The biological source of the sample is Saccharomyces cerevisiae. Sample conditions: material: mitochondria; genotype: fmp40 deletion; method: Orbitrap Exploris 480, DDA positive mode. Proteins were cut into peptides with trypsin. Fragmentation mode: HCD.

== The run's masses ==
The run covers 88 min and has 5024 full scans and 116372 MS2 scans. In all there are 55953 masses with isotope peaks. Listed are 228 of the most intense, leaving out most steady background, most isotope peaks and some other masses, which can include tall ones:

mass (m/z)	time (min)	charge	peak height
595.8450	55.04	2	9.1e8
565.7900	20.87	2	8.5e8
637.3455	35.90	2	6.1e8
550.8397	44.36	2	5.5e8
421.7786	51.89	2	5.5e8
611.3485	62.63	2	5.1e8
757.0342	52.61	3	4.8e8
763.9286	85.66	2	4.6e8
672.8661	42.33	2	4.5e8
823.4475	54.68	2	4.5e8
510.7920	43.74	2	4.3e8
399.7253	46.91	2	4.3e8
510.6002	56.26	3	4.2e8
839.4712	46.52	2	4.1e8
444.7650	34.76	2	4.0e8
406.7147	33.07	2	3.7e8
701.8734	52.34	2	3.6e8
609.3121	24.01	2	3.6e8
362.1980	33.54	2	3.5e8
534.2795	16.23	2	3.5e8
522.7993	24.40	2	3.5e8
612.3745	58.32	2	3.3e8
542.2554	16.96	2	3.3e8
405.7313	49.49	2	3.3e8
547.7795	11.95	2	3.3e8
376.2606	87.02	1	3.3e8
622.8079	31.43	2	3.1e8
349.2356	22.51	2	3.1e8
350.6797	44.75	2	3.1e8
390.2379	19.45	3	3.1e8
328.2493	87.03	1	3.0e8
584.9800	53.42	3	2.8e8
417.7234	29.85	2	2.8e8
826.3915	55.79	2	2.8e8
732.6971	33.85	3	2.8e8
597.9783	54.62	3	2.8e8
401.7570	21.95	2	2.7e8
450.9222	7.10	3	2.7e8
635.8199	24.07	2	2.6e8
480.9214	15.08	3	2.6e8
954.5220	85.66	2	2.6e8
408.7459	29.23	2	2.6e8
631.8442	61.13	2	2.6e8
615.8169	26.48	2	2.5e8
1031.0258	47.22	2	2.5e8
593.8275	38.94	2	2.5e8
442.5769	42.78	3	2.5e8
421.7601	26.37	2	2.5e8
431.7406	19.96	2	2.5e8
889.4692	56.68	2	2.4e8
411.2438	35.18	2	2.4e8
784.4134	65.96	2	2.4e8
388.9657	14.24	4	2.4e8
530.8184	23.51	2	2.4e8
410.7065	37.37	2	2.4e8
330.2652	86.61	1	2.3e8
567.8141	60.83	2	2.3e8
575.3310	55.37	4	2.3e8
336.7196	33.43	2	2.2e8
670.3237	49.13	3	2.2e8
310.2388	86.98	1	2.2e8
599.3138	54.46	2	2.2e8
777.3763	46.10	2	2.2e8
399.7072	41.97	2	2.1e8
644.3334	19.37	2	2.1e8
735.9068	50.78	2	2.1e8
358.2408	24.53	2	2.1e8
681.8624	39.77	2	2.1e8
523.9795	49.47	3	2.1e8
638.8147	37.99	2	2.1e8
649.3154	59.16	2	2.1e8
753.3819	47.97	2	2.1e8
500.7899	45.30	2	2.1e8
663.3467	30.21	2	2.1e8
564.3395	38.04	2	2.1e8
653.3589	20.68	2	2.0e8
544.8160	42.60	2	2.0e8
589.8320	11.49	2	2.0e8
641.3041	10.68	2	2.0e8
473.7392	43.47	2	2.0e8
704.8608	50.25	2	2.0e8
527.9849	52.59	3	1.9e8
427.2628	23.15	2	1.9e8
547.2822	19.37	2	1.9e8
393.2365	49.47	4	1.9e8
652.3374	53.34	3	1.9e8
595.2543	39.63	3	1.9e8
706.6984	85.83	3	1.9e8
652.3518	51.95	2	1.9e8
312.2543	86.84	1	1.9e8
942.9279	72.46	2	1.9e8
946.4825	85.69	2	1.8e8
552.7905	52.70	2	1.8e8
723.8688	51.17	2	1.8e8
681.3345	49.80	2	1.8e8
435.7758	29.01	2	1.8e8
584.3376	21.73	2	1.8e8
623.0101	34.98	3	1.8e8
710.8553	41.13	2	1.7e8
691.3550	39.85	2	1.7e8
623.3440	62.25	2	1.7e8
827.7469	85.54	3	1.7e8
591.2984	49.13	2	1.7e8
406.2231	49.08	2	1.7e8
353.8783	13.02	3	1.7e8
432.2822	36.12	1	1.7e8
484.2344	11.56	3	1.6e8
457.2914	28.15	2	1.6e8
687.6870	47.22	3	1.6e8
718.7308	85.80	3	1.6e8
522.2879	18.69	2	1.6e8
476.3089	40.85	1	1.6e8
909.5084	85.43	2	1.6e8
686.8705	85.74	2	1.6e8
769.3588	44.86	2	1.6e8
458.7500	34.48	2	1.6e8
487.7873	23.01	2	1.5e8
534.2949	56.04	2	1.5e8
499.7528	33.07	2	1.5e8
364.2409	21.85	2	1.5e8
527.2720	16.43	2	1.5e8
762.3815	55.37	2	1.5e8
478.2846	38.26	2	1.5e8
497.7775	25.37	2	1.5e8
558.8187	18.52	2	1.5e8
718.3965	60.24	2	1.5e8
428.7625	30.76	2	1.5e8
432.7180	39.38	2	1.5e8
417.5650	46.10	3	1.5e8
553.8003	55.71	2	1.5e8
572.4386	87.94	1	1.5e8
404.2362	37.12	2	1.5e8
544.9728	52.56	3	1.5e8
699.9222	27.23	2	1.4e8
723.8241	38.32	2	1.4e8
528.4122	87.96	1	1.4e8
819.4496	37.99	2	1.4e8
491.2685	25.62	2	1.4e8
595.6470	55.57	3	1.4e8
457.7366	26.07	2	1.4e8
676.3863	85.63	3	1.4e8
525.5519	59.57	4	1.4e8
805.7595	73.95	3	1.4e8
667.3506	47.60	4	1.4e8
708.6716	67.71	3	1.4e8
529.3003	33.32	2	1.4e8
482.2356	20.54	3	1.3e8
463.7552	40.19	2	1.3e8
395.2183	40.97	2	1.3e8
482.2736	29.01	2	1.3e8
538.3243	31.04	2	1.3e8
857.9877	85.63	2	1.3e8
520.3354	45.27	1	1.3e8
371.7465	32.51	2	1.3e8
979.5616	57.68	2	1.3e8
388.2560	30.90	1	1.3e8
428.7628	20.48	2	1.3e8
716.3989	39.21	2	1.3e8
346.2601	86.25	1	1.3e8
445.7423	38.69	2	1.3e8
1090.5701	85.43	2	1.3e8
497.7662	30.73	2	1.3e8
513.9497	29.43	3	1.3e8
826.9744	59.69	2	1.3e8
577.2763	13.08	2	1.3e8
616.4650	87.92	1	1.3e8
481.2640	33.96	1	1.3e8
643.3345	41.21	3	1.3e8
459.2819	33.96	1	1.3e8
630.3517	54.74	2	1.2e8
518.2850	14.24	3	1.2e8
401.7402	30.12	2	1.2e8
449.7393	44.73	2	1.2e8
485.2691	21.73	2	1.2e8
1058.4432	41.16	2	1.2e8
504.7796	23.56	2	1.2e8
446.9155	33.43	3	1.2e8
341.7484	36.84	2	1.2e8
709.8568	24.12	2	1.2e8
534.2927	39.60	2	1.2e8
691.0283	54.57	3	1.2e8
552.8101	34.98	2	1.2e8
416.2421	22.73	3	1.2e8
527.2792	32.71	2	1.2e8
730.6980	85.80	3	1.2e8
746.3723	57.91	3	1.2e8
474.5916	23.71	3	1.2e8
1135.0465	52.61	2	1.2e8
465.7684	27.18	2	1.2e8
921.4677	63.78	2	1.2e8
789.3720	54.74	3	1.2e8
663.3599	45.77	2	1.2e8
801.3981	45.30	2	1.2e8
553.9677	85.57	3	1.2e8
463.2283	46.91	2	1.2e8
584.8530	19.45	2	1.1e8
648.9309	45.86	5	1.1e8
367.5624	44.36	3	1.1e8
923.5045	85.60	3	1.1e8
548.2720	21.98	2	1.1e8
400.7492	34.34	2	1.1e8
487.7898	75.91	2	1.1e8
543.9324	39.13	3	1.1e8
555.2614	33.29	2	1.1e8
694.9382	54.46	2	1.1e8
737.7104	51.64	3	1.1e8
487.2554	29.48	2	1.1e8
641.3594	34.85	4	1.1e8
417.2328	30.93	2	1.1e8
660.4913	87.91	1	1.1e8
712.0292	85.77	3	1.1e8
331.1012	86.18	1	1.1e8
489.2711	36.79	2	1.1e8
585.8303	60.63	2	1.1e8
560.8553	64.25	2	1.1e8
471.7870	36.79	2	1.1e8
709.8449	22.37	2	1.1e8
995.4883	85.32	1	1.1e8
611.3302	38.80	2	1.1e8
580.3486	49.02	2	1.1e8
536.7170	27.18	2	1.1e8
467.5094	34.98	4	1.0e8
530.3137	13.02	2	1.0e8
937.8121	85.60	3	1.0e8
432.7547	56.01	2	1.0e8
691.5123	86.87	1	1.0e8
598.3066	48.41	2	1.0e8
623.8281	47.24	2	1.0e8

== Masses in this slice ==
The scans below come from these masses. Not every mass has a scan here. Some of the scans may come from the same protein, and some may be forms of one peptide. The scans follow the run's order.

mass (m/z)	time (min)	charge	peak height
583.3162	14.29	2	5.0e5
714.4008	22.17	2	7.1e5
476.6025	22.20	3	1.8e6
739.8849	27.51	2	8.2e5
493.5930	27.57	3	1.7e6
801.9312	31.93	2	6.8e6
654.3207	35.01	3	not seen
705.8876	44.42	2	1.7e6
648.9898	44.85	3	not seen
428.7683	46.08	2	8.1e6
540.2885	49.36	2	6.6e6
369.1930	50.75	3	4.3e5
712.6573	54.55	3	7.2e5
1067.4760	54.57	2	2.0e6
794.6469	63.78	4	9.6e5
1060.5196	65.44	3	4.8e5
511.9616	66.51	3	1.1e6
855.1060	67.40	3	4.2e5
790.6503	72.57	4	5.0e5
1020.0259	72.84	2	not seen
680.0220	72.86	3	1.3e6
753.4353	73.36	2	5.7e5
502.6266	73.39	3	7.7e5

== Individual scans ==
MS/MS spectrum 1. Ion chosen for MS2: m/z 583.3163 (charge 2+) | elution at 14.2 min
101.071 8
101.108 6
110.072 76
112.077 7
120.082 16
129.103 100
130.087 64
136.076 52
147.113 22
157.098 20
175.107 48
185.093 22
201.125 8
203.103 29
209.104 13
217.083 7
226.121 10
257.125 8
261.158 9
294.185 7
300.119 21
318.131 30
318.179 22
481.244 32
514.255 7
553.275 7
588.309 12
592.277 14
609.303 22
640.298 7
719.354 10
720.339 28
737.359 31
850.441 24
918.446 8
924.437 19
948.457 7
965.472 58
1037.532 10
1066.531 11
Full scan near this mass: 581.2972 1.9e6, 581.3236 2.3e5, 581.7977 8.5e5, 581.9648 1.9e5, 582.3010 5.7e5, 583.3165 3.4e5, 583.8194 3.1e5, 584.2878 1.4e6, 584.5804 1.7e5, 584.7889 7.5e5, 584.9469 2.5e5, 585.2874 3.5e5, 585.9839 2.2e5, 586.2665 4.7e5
Potential peptides: {"KLNSVDNTFK": 0.90}
From: Phenylalanine--tRNA ligase, mitochondrial (MSF1, P08425)
Fragment matches: 147.113 -> y1, 294.185 -> y2, 924.437 -> y8, 1037.532 -> y9, 129.103 -> y1-18, 130.087 -> y1-17, 101.108 -> a1, 120.082 -> immonium F
Further peaks fit a co-eluting peptide: TTDLQQYGNK, 2+, precursor 584.29. Ions: 203.103 -> b2, 261.158 -> y2, 318.131 -> b3, 318.179 -> y3, 481.244 -> y4, 609.303 -> y5, 737.359 -> y6, 850.441 -> y7, 965.472 -> y8

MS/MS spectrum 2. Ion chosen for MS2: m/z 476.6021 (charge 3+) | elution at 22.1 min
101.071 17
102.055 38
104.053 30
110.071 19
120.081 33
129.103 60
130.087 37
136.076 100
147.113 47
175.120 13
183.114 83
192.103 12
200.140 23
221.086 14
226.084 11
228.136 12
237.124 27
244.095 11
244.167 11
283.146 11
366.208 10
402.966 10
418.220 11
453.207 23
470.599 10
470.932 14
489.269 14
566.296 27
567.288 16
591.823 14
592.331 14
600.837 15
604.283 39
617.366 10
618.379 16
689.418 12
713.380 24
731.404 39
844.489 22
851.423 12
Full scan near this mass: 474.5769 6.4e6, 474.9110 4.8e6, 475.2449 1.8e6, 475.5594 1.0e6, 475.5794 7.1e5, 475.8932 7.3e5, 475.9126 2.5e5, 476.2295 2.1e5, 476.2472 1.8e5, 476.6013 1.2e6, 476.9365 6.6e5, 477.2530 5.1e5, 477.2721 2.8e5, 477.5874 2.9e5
Potential peptides: {"QVENLLNKENVK": 0.99}
From: Phenylalanine--tRNA ligase, mitochondrial (MSF1, P08425)
Fragment matches: 147.113 -> y1, 489.269 -> y4, 617.366 -> y5, 731.404 -> y6, 366.208 -> y6(2+), 844.489 -> y7, 600.837 -> y10(2+), 228.136 -> b2, 129.103 -> y1-18, 130.087 -> y1-17, 591.823 -> y10-18(2+), 453.207 -> b4-18, 566.296 -> b5-18, 567.288 -> b5-17, 101.071 -> a1, 200.140 -> a2, 470.599 -> p-18(3+), 470.932 -> p-17(3+), 102.055 -> immonium E

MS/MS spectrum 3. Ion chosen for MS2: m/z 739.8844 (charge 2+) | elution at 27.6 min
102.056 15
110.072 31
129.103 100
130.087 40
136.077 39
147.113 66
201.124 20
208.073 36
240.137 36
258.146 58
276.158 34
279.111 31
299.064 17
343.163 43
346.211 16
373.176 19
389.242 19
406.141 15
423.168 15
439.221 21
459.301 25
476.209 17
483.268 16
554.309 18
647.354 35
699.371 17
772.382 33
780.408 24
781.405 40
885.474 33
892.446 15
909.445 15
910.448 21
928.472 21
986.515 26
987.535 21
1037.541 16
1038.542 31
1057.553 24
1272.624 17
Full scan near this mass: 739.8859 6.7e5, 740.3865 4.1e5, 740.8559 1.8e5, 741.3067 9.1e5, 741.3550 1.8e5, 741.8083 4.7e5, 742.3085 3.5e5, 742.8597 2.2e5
Potential peptides: {"ADVGVKEPMYIEK": 0.99}
From: Phenylalanine--tRNA ligase, mitochondrial (MSF1, P08425)
Fragment matches: 147.113 -> y1, 276.158 -> y2, 389.242 -> y3, 780.408 -> y6, 909.445 -> y7, 1037.541 -> y8, 343.163 -> b4, 699.371 -> b7, 129.103 -> y1-18, 130.087 -> y1-17, 910.448 -> b9-17, 258.146 -> a3, 102.056 -> immonium E, 136.077 -> immonium Y

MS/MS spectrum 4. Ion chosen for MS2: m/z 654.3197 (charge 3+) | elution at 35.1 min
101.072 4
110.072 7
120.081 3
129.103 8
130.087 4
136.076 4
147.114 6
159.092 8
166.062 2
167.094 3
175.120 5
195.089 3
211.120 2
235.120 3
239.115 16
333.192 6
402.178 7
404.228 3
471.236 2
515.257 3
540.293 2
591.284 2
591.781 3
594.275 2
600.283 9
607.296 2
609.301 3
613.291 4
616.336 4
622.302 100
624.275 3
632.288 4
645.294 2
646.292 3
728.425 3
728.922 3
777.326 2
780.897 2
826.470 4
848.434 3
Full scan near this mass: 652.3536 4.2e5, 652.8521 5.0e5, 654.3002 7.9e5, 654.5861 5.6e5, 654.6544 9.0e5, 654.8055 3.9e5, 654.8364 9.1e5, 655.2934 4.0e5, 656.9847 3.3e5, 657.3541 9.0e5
Potential peptides: {"THYPVFHQM[Oxidation]EGATIWK": 0.90}
From: Phenylalanine--tRNA ligase, mitochondrial (MSF1, P08425)
Fragment matches: 147.114 -> y1, 333.192 -> y2, 239.115 -> b2, 402.178 -> b3, 129.103 -> y1-18, 130.087 -> y1-17, 600.283 -> y10-17(2+), 211.120 -> a2, 101.072 -> immonium Q, 110.072 -> immonium H, 120.081 -> immonium F, 136.076 -> immonium Y, 159.092 -> immonium W

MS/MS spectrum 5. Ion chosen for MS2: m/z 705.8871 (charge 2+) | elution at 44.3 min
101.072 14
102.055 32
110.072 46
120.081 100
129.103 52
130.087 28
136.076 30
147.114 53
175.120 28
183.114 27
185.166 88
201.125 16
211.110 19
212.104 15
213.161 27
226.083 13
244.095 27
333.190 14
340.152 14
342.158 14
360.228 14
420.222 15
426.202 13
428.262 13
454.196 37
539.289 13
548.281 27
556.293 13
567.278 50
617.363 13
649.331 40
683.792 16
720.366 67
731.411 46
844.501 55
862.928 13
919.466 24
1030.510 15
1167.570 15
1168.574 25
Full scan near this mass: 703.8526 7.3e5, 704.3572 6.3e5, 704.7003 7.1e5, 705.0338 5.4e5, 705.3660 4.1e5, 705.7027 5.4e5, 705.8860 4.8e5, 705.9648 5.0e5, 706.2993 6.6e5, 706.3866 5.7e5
Compared with scan 2, the neutral mass is about 17.02 Da lighter. Shared peaks include scan 2's y1, y5, y6 and y7. Moved by the same mass: that scan's b2 to 211.110.
Potential peptides: {"[Gln->pyro-Glu]-QVENLLNKENVK": 0.99}
From: Phenylalanine--tRNA ligase, mitochondrial (MSF1, P08425)
Fragment matches: 147.114 -> y1, 360.228 -> y3, 617.363 -> y5, 731.411 -> y6, 844.501 -> y7, 211.110 -> b2, 340.152 -> b3, 454.196 -> b4, 567.278 -> b5, 129.103 -> y1-18, 130.087 -> y1-17, 183.114 -> a2, 426.202 -> a4, 539.289 -> a5, 101.072 -> immonium Q, 102.055 -> immonium E

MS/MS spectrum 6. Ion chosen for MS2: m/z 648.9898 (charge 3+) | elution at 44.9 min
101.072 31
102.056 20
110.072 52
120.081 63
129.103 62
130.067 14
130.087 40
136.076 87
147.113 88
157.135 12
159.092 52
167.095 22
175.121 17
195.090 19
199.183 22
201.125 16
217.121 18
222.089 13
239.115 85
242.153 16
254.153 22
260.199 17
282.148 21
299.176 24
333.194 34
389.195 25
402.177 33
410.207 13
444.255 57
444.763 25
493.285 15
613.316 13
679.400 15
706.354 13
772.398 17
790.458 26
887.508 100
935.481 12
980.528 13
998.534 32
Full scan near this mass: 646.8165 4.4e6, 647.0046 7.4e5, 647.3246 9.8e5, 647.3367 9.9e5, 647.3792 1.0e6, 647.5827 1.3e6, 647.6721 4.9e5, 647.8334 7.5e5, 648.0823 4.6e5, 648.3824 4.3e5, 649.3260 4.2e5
Compared with scan 4, this peptide measures about 15.99 Da lighter. Shared peaks include that scan's b2, b3, y1 and y2.
Potential peptides: {"THYPVFHQMEGATIWK": 0.90}
From: Phenylalanine--tRNA ligase, mitochondrial (MSF1, P08425)
Fragment matches: 147.113 -> y1, 333.194 -> y2, 935.481 -> y8, 772.398 -> y13(2+), 239.115 -> b2, 402.177 -> b3, 129.103 -> y1-18, 130.087 -> y1-17, 101.072 -> immonium Q, 102.056 -> immonium E, 110.072 -> immonium H, 120.081 -> immonium F, 136.076 -> immonium Y, 159.092 -> immonium W

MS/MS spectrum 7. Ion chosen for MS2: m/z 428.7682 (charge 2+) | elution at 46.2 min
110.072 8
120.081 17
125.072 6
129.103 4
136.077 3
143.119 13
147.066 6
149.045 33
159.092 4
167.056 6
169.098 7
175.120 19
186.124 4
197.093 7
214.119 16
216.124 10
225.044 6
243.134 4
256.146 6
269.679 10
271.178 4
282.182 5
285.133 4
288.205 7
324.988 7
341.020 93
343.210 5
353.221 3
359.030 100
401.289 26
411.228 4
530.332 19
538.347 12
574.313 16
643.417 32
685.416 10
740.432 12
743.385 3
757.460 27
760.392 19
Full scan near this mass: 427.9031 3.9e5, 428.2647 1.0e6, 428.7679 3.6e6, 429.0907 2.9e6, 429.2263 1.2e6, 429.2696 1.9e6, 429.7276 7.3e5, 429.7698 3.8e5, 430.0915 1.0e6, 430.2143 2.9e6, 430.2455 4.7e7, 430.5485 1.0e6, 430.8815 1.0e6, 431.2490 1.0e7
Potential peptides: {"VNLEILR": 0.99}
From: Sorting assembly machinery 50 kDa subunit (SAM50, P53969)
Fragment matches: 175.120 -> y1, 288.205 -> y2, 401.289 -> y3, 530.332 -> y4, 643.417 -> y5, 757.460 -> y6, 214.119 -> b2, 271.178 -> y2-17, 740.432 -> y6-17, 197.093 -> b2-17, 186.124 -> a2

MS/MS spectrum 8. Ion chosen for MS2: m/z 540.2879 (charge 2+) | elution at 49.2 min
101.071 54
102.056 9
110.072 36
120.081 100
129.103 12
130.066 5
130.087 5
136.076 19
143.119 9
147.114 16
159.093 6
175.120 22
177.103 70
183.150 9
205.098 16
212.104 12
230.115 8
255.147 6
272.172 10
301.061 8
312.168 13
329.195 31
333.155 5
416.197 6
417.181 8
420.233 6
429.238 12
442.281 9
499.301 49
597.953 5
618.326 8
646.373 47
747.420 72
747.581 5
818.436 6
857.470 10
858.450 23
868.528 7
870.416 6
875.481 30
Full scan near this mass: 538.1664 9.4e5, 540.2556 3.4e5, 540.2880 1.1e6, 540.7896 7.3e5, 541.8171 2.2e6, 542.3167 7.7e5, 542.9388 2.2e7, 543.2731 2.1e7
Potential peptides: {"GFQTFGLGPR": 0.99}
From: Sorting assembly machinery 50 kDa subunit (SAM50, P53969)
Fragment matches: 175.120 -> y1, 272.172 -> y2, 329.195 -> y3, 442.281 -> y4, 499.301 -> y5, 646.373 -> y6, 747.420 -> y7, 875.481 -> y8, 205.098 -> b2, 333.155 -> b3, 255.147 -> y2-17, 312.168 -> y3-17, 857.470 -> y8-18, 858.450 -> y8-17, 429.238 -> y8-18(2+), 416.197 -> b4-18, 417.181 -> b4-17, 177.103 -> a2, 212.104 -> int QT-18, 230.115 -> int QT, 101.071 -> immonium Q, 120.081 -> immonium F

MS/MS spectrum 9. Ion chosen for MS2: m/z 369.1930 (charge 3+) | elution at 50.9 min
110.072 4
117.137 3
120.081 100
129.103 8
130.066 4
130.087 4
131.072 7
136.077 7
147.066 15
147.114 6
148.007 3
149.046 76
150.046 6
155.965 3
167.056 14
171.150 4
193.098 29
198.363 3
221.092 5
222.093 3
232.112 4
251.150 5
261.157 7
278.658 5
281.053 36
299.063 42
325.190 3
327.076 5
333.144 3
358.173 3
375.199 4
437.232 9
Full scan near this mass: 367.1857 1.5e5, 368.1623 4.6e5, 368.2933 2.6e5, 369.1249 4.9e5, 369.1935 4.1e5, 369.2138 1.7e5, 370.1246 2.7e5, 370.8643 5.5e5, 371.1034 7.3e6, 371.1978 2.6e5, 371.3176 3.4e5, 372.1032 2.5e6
Potential peptides: {"LHWFFNGGK": 0.95}
From: Sorting assembly machinery 50 kDa subunit (SAM50, P53969)
Fragment matches: 147.114 -> y1, 261.157 -> y3, 375.199 -> y4, 251.150 -> b2, 437.232 -> b3, 129.103 -> y1-18, 130.087 -> y1-17, 358.173 -> y4-17, 110.072 -> immonium H, 120.081 -> immonium F

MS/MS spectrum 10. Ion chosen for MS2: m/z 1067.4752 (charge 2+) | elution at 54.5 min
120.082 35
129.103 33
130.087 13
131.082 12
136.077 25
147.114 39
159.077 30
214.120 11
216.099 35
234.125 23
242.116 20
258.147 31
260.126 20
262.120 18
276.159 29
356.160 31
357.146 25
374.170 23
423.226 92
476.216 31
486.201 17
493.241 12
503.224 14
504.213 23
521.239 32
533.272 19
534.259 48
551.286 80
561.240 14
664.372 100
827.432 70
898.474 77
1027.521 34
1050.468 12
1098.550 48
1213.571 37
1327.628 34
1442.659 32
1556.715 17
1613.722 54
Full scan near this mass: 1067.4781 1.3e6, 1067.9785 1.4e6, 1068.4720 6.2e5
Potential peptides: {"TGTNFGNDNDAEAYLQFEK": 0.99}
From: Sorting assembly machinery 50 kDa subunit (SAM50, P53969)
Fragment matches: 147.114 -> y1, 276.159 -> y2, 423.226 -> y3, 551.286 -> y4, 664.372 -> y5, 827.432 -> y6, 898.474 -> y7, 1027.521 -> y8, 1098.550 -> y9, 1213.571 -> y10, 1327.628 -> y11, 1442.659 -> y12, 1556.715 -> y13, 1613.722 -> y14, 159.077 -> b2, 260.126 -> b3, 374.170 -> b4, 521.239 -> b5, 129.103 -> y1-18, 130.087 -> y1-17, 258.147 -> y2-18, 533.272 -> y4-18, 534.259 -> y4-17, 242.116 -> b3-18, 356.160 -> b4-18, 357.146 -> b4-17, 503.224 -> b5-18, 504.213 -> b5-17, 561.240 -> b6-17, 131.082 -> a2, 216.099 -> int TN, 234.125 -> int NF-28, 262.120 -> int NF, 120.082 -> immonium F, 136.077 -> immonium Y

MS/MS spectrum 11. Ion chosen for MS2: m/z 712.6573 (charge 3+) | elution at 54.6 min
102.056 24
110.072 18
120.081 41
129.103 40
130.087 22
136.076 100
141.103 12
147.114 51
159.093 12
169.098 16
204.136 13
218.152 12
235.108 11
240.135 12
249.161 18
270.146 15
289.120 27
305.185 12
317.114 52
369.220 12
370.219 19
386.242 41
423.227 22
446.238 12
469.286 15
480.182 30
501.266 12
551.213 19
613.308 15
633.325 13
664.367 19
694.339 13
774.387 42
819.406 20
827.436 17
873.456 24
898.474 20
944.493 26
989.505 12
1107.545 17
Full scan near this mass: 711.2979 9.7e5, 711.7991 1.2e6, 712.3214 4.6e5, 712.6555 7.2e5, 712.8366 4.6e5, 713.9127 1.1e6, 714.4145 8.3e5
Potential peptides: {"TGTNFGNDNDAEAYLQFEK at M+2": 0.90}
From: Sorting assembly machinery 50 kDa subunit (SAM50, P53969)
Fragment matches: 147.114 -> y1, 423.227 -> y3, 664.367 -> y5, 827.436 -> y6, 898.474 -> y7, 129.103 -> y1-18, 130.087 -> y1-17, 102.056 -> immonium E, 120.081 -> immonium F, 136.076 -> immonium Y

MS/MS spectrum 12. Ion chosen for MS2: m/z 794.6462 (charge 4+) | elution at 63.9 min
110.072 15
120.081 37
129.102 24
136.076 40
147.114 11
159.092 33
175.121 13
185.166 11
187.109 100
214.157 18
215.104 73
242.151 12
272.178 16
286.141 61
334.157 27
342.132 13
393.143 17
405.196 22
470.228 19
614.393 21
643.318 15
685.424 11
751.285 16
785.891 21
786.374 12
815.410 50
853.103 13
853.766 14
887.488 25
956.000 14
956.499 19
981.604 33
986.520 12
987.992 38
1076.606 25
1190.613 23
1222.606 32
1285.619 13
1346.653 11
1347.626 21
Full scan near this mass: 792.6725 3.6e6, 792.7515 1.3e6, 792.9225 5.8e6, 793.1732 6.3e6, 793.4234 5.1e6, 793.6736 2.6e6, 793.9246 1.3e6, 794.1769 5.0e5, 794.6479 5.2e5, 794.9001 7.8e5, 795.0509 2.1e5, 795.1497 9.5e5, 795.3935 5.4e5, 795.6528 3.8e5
Potential peptides: {"DVAFWLPEDKPDIHQVHENDLM[Oxidation]EIIR": 0.90}
From: Phenylalanine--tRNA ligase, mitochondrial (MSF1, P08425)
Fragment matches: 175.121 -> y1, 1285.619 -> y10, 643.318 -> y10(2+), 987.992 -> y16(2+), 1222.606 -> y20(2+), 815.410 -> y20(3+), 853.103 -> y21(3+), 215.104 -> b2, 286.141 -> b3, 887.488 -> y7-18, 956.000 -> y16-64(2+), 1190.613 -> y20-64(2+), 187.109 -> a2, 334.157 -> int FW, 342.132 -> int PED, 405.196 -> int AFW, 470.228 -> int PEDK, 110.072 -> immonium H, 120.081 -> immonium F, 159.092 -> immonium W, 956.499 -> y16-64(2+) 13C

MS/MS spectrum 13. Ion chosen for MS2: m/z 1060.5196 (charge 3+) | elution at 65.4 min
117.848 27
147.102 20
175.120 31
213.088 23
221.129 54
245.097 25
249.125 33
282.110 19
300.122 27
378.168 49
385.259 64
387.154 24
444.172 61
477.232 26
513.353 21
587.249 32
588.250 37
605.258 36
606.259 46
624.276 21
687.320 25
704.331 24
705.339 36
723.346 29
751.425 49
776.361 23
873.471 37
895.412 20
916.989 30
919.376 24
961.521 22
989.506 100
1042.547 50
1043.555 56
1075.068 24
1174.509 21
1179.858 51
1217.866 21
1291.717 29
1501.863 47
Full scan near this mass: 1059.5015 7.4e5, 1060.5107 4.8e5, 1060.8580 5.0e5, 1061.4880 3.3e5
Potential peptides: {"[Acetyl]-TSSSGVDNEISLDSPM[Oxidation]PIFNESSTLKPIR": 0.90}
From: Sorting assembly machinery 50 kDa subunit (SAM50, P53969)
Fragment matches: 175.120 -> y1, 385.259 -> y3, 513.353 -> y4, 1291.717 -> y11, 1501.863 -> y13, 751.425 -> y13(2+), 873.471 -> y15(2+), 916.989 -> y16(2+), 919.376 -> b9, 213.088 -> b2-18, 300.122 -> b3-18, 387.154 -> b4-18, 444.172 -> b5-18

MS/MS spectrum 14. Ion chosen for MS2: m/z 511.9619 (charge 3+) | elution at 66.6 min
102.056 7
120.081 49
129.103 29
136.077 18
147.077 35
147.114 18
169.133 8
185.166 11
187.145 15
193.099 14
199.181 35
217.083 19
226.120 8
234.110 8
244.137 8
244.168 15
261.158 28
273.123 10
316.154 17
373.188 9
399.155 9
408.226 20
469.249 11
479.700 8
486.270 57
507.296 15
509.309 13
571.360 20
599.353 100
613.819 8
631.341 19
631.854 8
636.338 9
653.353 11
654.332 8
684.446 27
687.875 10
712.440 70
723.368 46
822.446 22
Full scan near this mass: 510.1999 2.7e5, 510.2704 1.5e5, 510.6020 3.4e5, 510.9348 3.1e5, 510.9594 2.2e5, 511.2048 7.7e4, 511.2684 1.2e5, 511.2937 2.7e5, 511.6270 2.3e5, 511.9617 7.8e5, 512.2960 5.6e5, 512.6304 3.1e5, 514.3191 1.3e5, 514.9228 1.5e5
Potential peptides: {"RSIELIVSEVFNK": 0.99}
From: Phenylalanine--tRNA ligase, mitochondrial (MSF1, P08425)
Fragment matches: 147.114 -> y1, 261.158 -> y2, 408.226 -> y3, 507.296 -> y4, 636.338 -> y5, 723.368 -> y6, 822.446 -> y7, 486.270 -> b4, 599.353 -> b5, 712.440 -> b6, 129.103 -> y1-18, 469.249 -> b4-17, 571.360 -> a5, 684.446 -> a6, 217.083 -> int SE, 316.154 -> int VSE, 102.056 -> immonium E, 120.081 -> immonium F

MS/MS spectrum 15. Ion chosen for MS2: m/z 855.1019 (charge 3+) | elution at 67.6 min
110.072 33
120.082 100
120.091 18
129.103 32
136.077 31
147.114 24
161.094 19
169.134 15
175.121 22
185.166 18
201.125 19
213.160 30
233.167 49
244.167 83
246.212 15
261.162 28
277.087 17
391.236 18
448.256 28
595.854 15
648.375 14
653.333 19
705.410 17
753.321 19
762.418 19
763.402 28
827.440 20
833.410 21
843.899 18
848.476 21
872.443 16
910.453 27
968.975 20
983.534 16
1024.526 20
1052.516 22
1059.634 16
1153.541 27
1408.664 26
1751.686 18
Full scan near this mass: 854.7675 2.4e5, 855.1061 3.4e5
Potential peptides: {"IFNNFKPVVTTM[Oxidation]ENFDSLGFPK at M+2": 0.85, "other": 0.15}
From: Phenylalanine--tRNA ligase, mitochondrial (MSF1, P08425)
Fragment matches: 147.114 -> y1, 244.167 -> y2, 391.236 -> y3, 448.256 -> y4, 648.375 -> y6, 763.402 -> y7, 1024.526 -> y9, 1153.541 -> y10, 261.162 -> b2, 129.103 -> y1-18, 233.167 -> a2, 201.125 -> int VT, 277.087 -> int M[Oxidation]E, 120.082 -> immonium F

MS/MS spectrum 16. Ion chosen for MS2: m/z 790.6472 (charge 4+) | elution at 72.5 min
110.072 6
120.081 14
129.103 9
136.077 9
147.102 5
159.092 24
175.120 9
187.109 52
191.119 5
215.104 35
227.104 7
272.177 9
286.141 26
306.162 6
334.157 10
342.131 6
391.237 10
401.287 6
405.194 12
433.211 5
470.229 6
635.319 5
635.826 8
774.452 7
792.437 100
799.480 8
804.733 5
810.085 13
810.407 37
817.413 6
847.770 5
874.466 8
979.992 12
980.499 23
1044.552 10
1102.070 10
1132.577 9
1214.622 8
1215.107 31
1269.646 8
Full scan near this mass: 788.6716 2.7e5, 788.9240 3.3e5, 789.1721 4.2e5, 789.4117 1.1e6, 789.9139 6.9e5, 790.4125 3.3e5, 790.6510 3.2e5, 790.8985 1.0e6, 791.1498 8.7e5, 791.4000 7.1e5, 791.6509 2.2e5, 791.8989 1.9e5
Compared with scan 12, this peptide measures about 16.00 Da lighter. Recurring here: scan 12's b2, b3 and y1. Shifted by that mass, divided by the ion's charge: scan 12's y10 to 1269.646, y10(2+) to 635.319, y16(2+) to 979.992, y20(2+) to 1214.622, y20(3+) to 810.085.
Potential peptides: {"DVAFWLPEDKPDIHQVHENDLMEIIR": 0.90}
From: Phenylalanine--tRNA ligase, mitochondrial (MSF1, P08425)
Fragment matches: 175.120 -> y1, 401.287 -> y3, 774.452 -> y6, 1132.577 -> y9, 1269.646 -> y10, 635.319 -> y10(2+), 817.413 -> y13(2+), 979.992 -> y16(2+), 1214.622 -> y20(2+), 810.085 -> y20(3+), 847.770 -> y21(3+), 215.104 -> b2, 286.141 -> b3, 433.211 -> b4, 187.109 -> a2, 227.104 -> int PE, 306.162 -> int FW-28, 334.157 -> int FW, 342.131 -> int PED, 405.194 -> int AFW, 470.229 -> int PEDK, 110.072 -> immonium H, 120.081 -> immonium F, 159.092 -> immonium W, 635.826 -> y10(2+) 13C, 980.499 -> y16(2+) 13C

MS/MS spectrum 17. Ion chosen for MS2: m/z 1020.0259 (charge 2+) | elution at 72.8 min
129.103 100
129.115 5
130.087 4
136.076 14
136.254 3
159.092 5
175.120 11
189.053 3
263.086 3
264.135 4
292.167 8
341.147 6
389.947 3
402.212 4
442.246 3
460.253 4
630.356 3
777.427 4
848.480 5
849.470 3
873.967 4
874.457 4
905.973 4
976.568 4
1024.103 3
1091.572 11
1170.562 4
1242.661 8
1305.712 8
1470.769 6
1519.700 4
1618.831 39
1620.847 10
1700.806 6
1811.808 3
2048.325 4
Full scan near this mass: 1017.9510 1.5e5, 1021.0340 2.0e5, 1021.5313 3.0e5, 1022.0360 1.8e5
Potential peptides: {"AGYKPSETIGWAFGLGLDR at M+1": 0.90}
From: Phenylalanine--tRNA ligase, mitochondrial (MSF1, P08425)
Fragment matches: 175.120 -> y1, 460.253 -> y4, 630.356 -> y6, 777.427 -> y7, 1091.572 -> y10, 1305.712 -> y12, 1618.831 -> y15, 873.967 -> y16(2+), 442.246 -> y4-18, 402.212 -> b4-18, 264.135 -> a3, 129.115 -> immonium R, 136.076 -> immonium Y, 159.092 -> immonium W

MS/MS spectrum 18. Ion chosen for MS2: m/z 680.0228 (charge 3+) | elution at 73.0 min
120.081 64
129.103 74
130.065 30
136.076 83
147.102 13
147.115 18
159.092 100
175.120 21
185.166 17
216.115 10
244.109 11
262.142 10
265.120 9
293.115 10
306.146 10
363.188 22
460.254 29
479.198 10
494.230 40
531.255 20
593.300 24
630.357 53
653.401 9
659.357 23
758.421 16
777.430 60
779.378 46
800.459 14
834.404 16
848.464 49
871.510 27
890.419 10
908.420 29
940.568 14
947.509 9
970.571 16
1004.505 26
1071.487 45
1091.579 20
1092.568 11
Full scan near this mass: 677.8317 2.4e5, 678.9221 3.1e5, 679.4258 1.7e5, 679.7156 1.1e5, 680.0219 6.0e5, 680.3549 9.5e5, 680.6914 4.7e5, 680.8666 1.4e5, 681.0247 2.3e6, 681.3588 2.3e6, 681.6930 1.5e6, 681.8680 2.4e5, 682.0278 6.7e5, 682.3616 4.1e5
Potential peptides: {"AGYKPSETIGWAFGLGLDR": 0.90}
From: Phenylalanine--tRNA ligase, mitochondrial (MSF1, P08425)
Fragment matches: 175.120 -> y1, 460.254 -> y4, 630.357 -> y6, 777.430 -> y7, 848.464 -> y8, 1091.579 -> y10, 834.404 -> b8, 1004.505 -> b10, 216.115 -> int GW-28, 244.109 -> int GW, 120.081 -> immonium F, 136.076 -> immonium Y, 159.092 -> immonium W

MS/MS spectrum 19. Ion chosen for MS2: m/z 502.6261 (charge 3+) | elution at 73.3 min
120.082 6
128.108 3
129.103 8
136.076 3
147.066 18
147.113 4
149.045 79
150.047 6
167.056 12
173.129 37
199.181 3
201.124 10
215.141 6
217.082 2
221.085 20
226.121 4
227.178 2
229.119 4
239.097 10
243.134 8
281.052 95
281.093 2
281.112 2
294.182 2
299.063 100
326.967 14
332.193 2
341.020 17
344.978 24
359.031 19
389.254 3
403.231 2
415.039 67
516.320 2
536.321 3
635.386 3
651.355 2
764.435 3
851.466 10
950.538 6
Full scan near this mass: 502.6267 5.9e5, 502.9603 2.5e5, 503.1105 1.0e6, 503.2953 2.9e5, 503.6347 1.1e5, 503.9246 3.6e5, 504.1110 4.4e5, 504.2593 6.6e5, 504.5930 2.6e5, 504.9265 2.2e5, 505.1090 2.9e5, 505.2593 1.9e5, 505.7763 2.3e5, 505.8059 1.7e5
Potential peptides: {"SIELIVSEVFNKK": 0.90}
From: Phenylalanine--tRNA ligase, mitochondrial (MSF1, P08425)
Fragment matches: 147.113 -> y1, 389.254 -> y3, 536.321 -> y4, 635.386 -> y5, 764.435 -> y6, 851.466 -> y7, 950.538 -> y8, 201.124 -> b2, 129.103 -> y1-18, 173.129 -> a2, 120.082 -> immonium F

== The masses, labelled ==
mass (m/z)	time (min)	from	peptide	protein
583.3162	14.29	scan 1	KLNSVDNTFK	MSF1
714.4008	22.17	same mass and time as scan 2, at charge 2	QVENLLNKENVK	MSF1
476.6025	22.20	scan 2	QVENLLNKENVK	MSF1
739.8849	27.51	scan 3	ADVGVKEPMYIEK	MSF1
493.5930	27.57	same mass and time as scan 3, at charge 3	ADVGVKEPMYIEK	MSF1
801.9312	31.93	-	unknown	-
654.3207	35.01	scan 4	THYPVFHQM[Oxidation]EGATIWK	MSF1
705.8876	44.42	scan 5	[Gln->pyro-Glu]-QVENLLNKENVK	MSF1
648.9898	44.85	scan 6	THYPVFHQMEGATIWK	MSF1
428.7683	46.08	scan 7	VNLEILR	SAM50
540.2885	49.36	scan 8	GFQTFGLGPR	SAM50
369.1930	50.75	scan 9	LHWFFNGGK	SAM50
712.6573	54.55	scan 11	TGTNFGNDNDAEAYLQFEK at M+2	SAM50
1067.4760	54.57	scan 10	TGTNFGNDNDAEAYLQFEK	SAM50
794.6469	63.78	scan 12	DVAFWLPEDKPDIHQVHENDLM[Oxidation]EIIR	MSF1
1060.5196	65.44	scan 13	[Acetyl]-TSSSGVDNEISLDSPM[Oxidation]PIFNESSTLKPIR	SAM50
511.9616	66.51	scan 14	RSIELIVSEVFNK	MSF1
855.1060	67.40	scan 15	IFNNFKPVVTTM[Oxidation]ENFDSLGFPK at M+2	MSF1
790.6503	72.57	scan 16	DVAFWLPEDKPDIHQVHENDLMEIIR	MSF1
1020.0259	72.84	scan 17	AGYKPSETIGWAFGLGLDR at M+1	MSF1
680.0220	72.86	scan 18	AGYKPSETIGWAFGLGLDR	MSF1
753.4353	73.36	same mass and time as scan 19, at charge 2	SIELIVSEVFNKK	MSF1
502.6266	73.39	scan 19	SIELIVSEVFNKK	MSF1

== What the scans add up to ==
- Scans 1, 2, 3, 4, 5, 6, 12, 14, 15, 16, 17, 18 and 19: 9 peptides of Phenylalanine--tRNA ligase, mitochondrial (MSF1, P08425). These scans cover residues 71-102, 162-177, 181-193, 200-211, 245-258, 317-335 and 380-405 of its 469 residues.
- Scans 7, 8, 9, 10, 11 and 13: 5 peptides of Sorting assembly machinery 50 kDa subunit (SAM50, P53969). These scans cover residues 2-30, 127-145, 158-164, 367-376 and 410-418 of its 484 residues.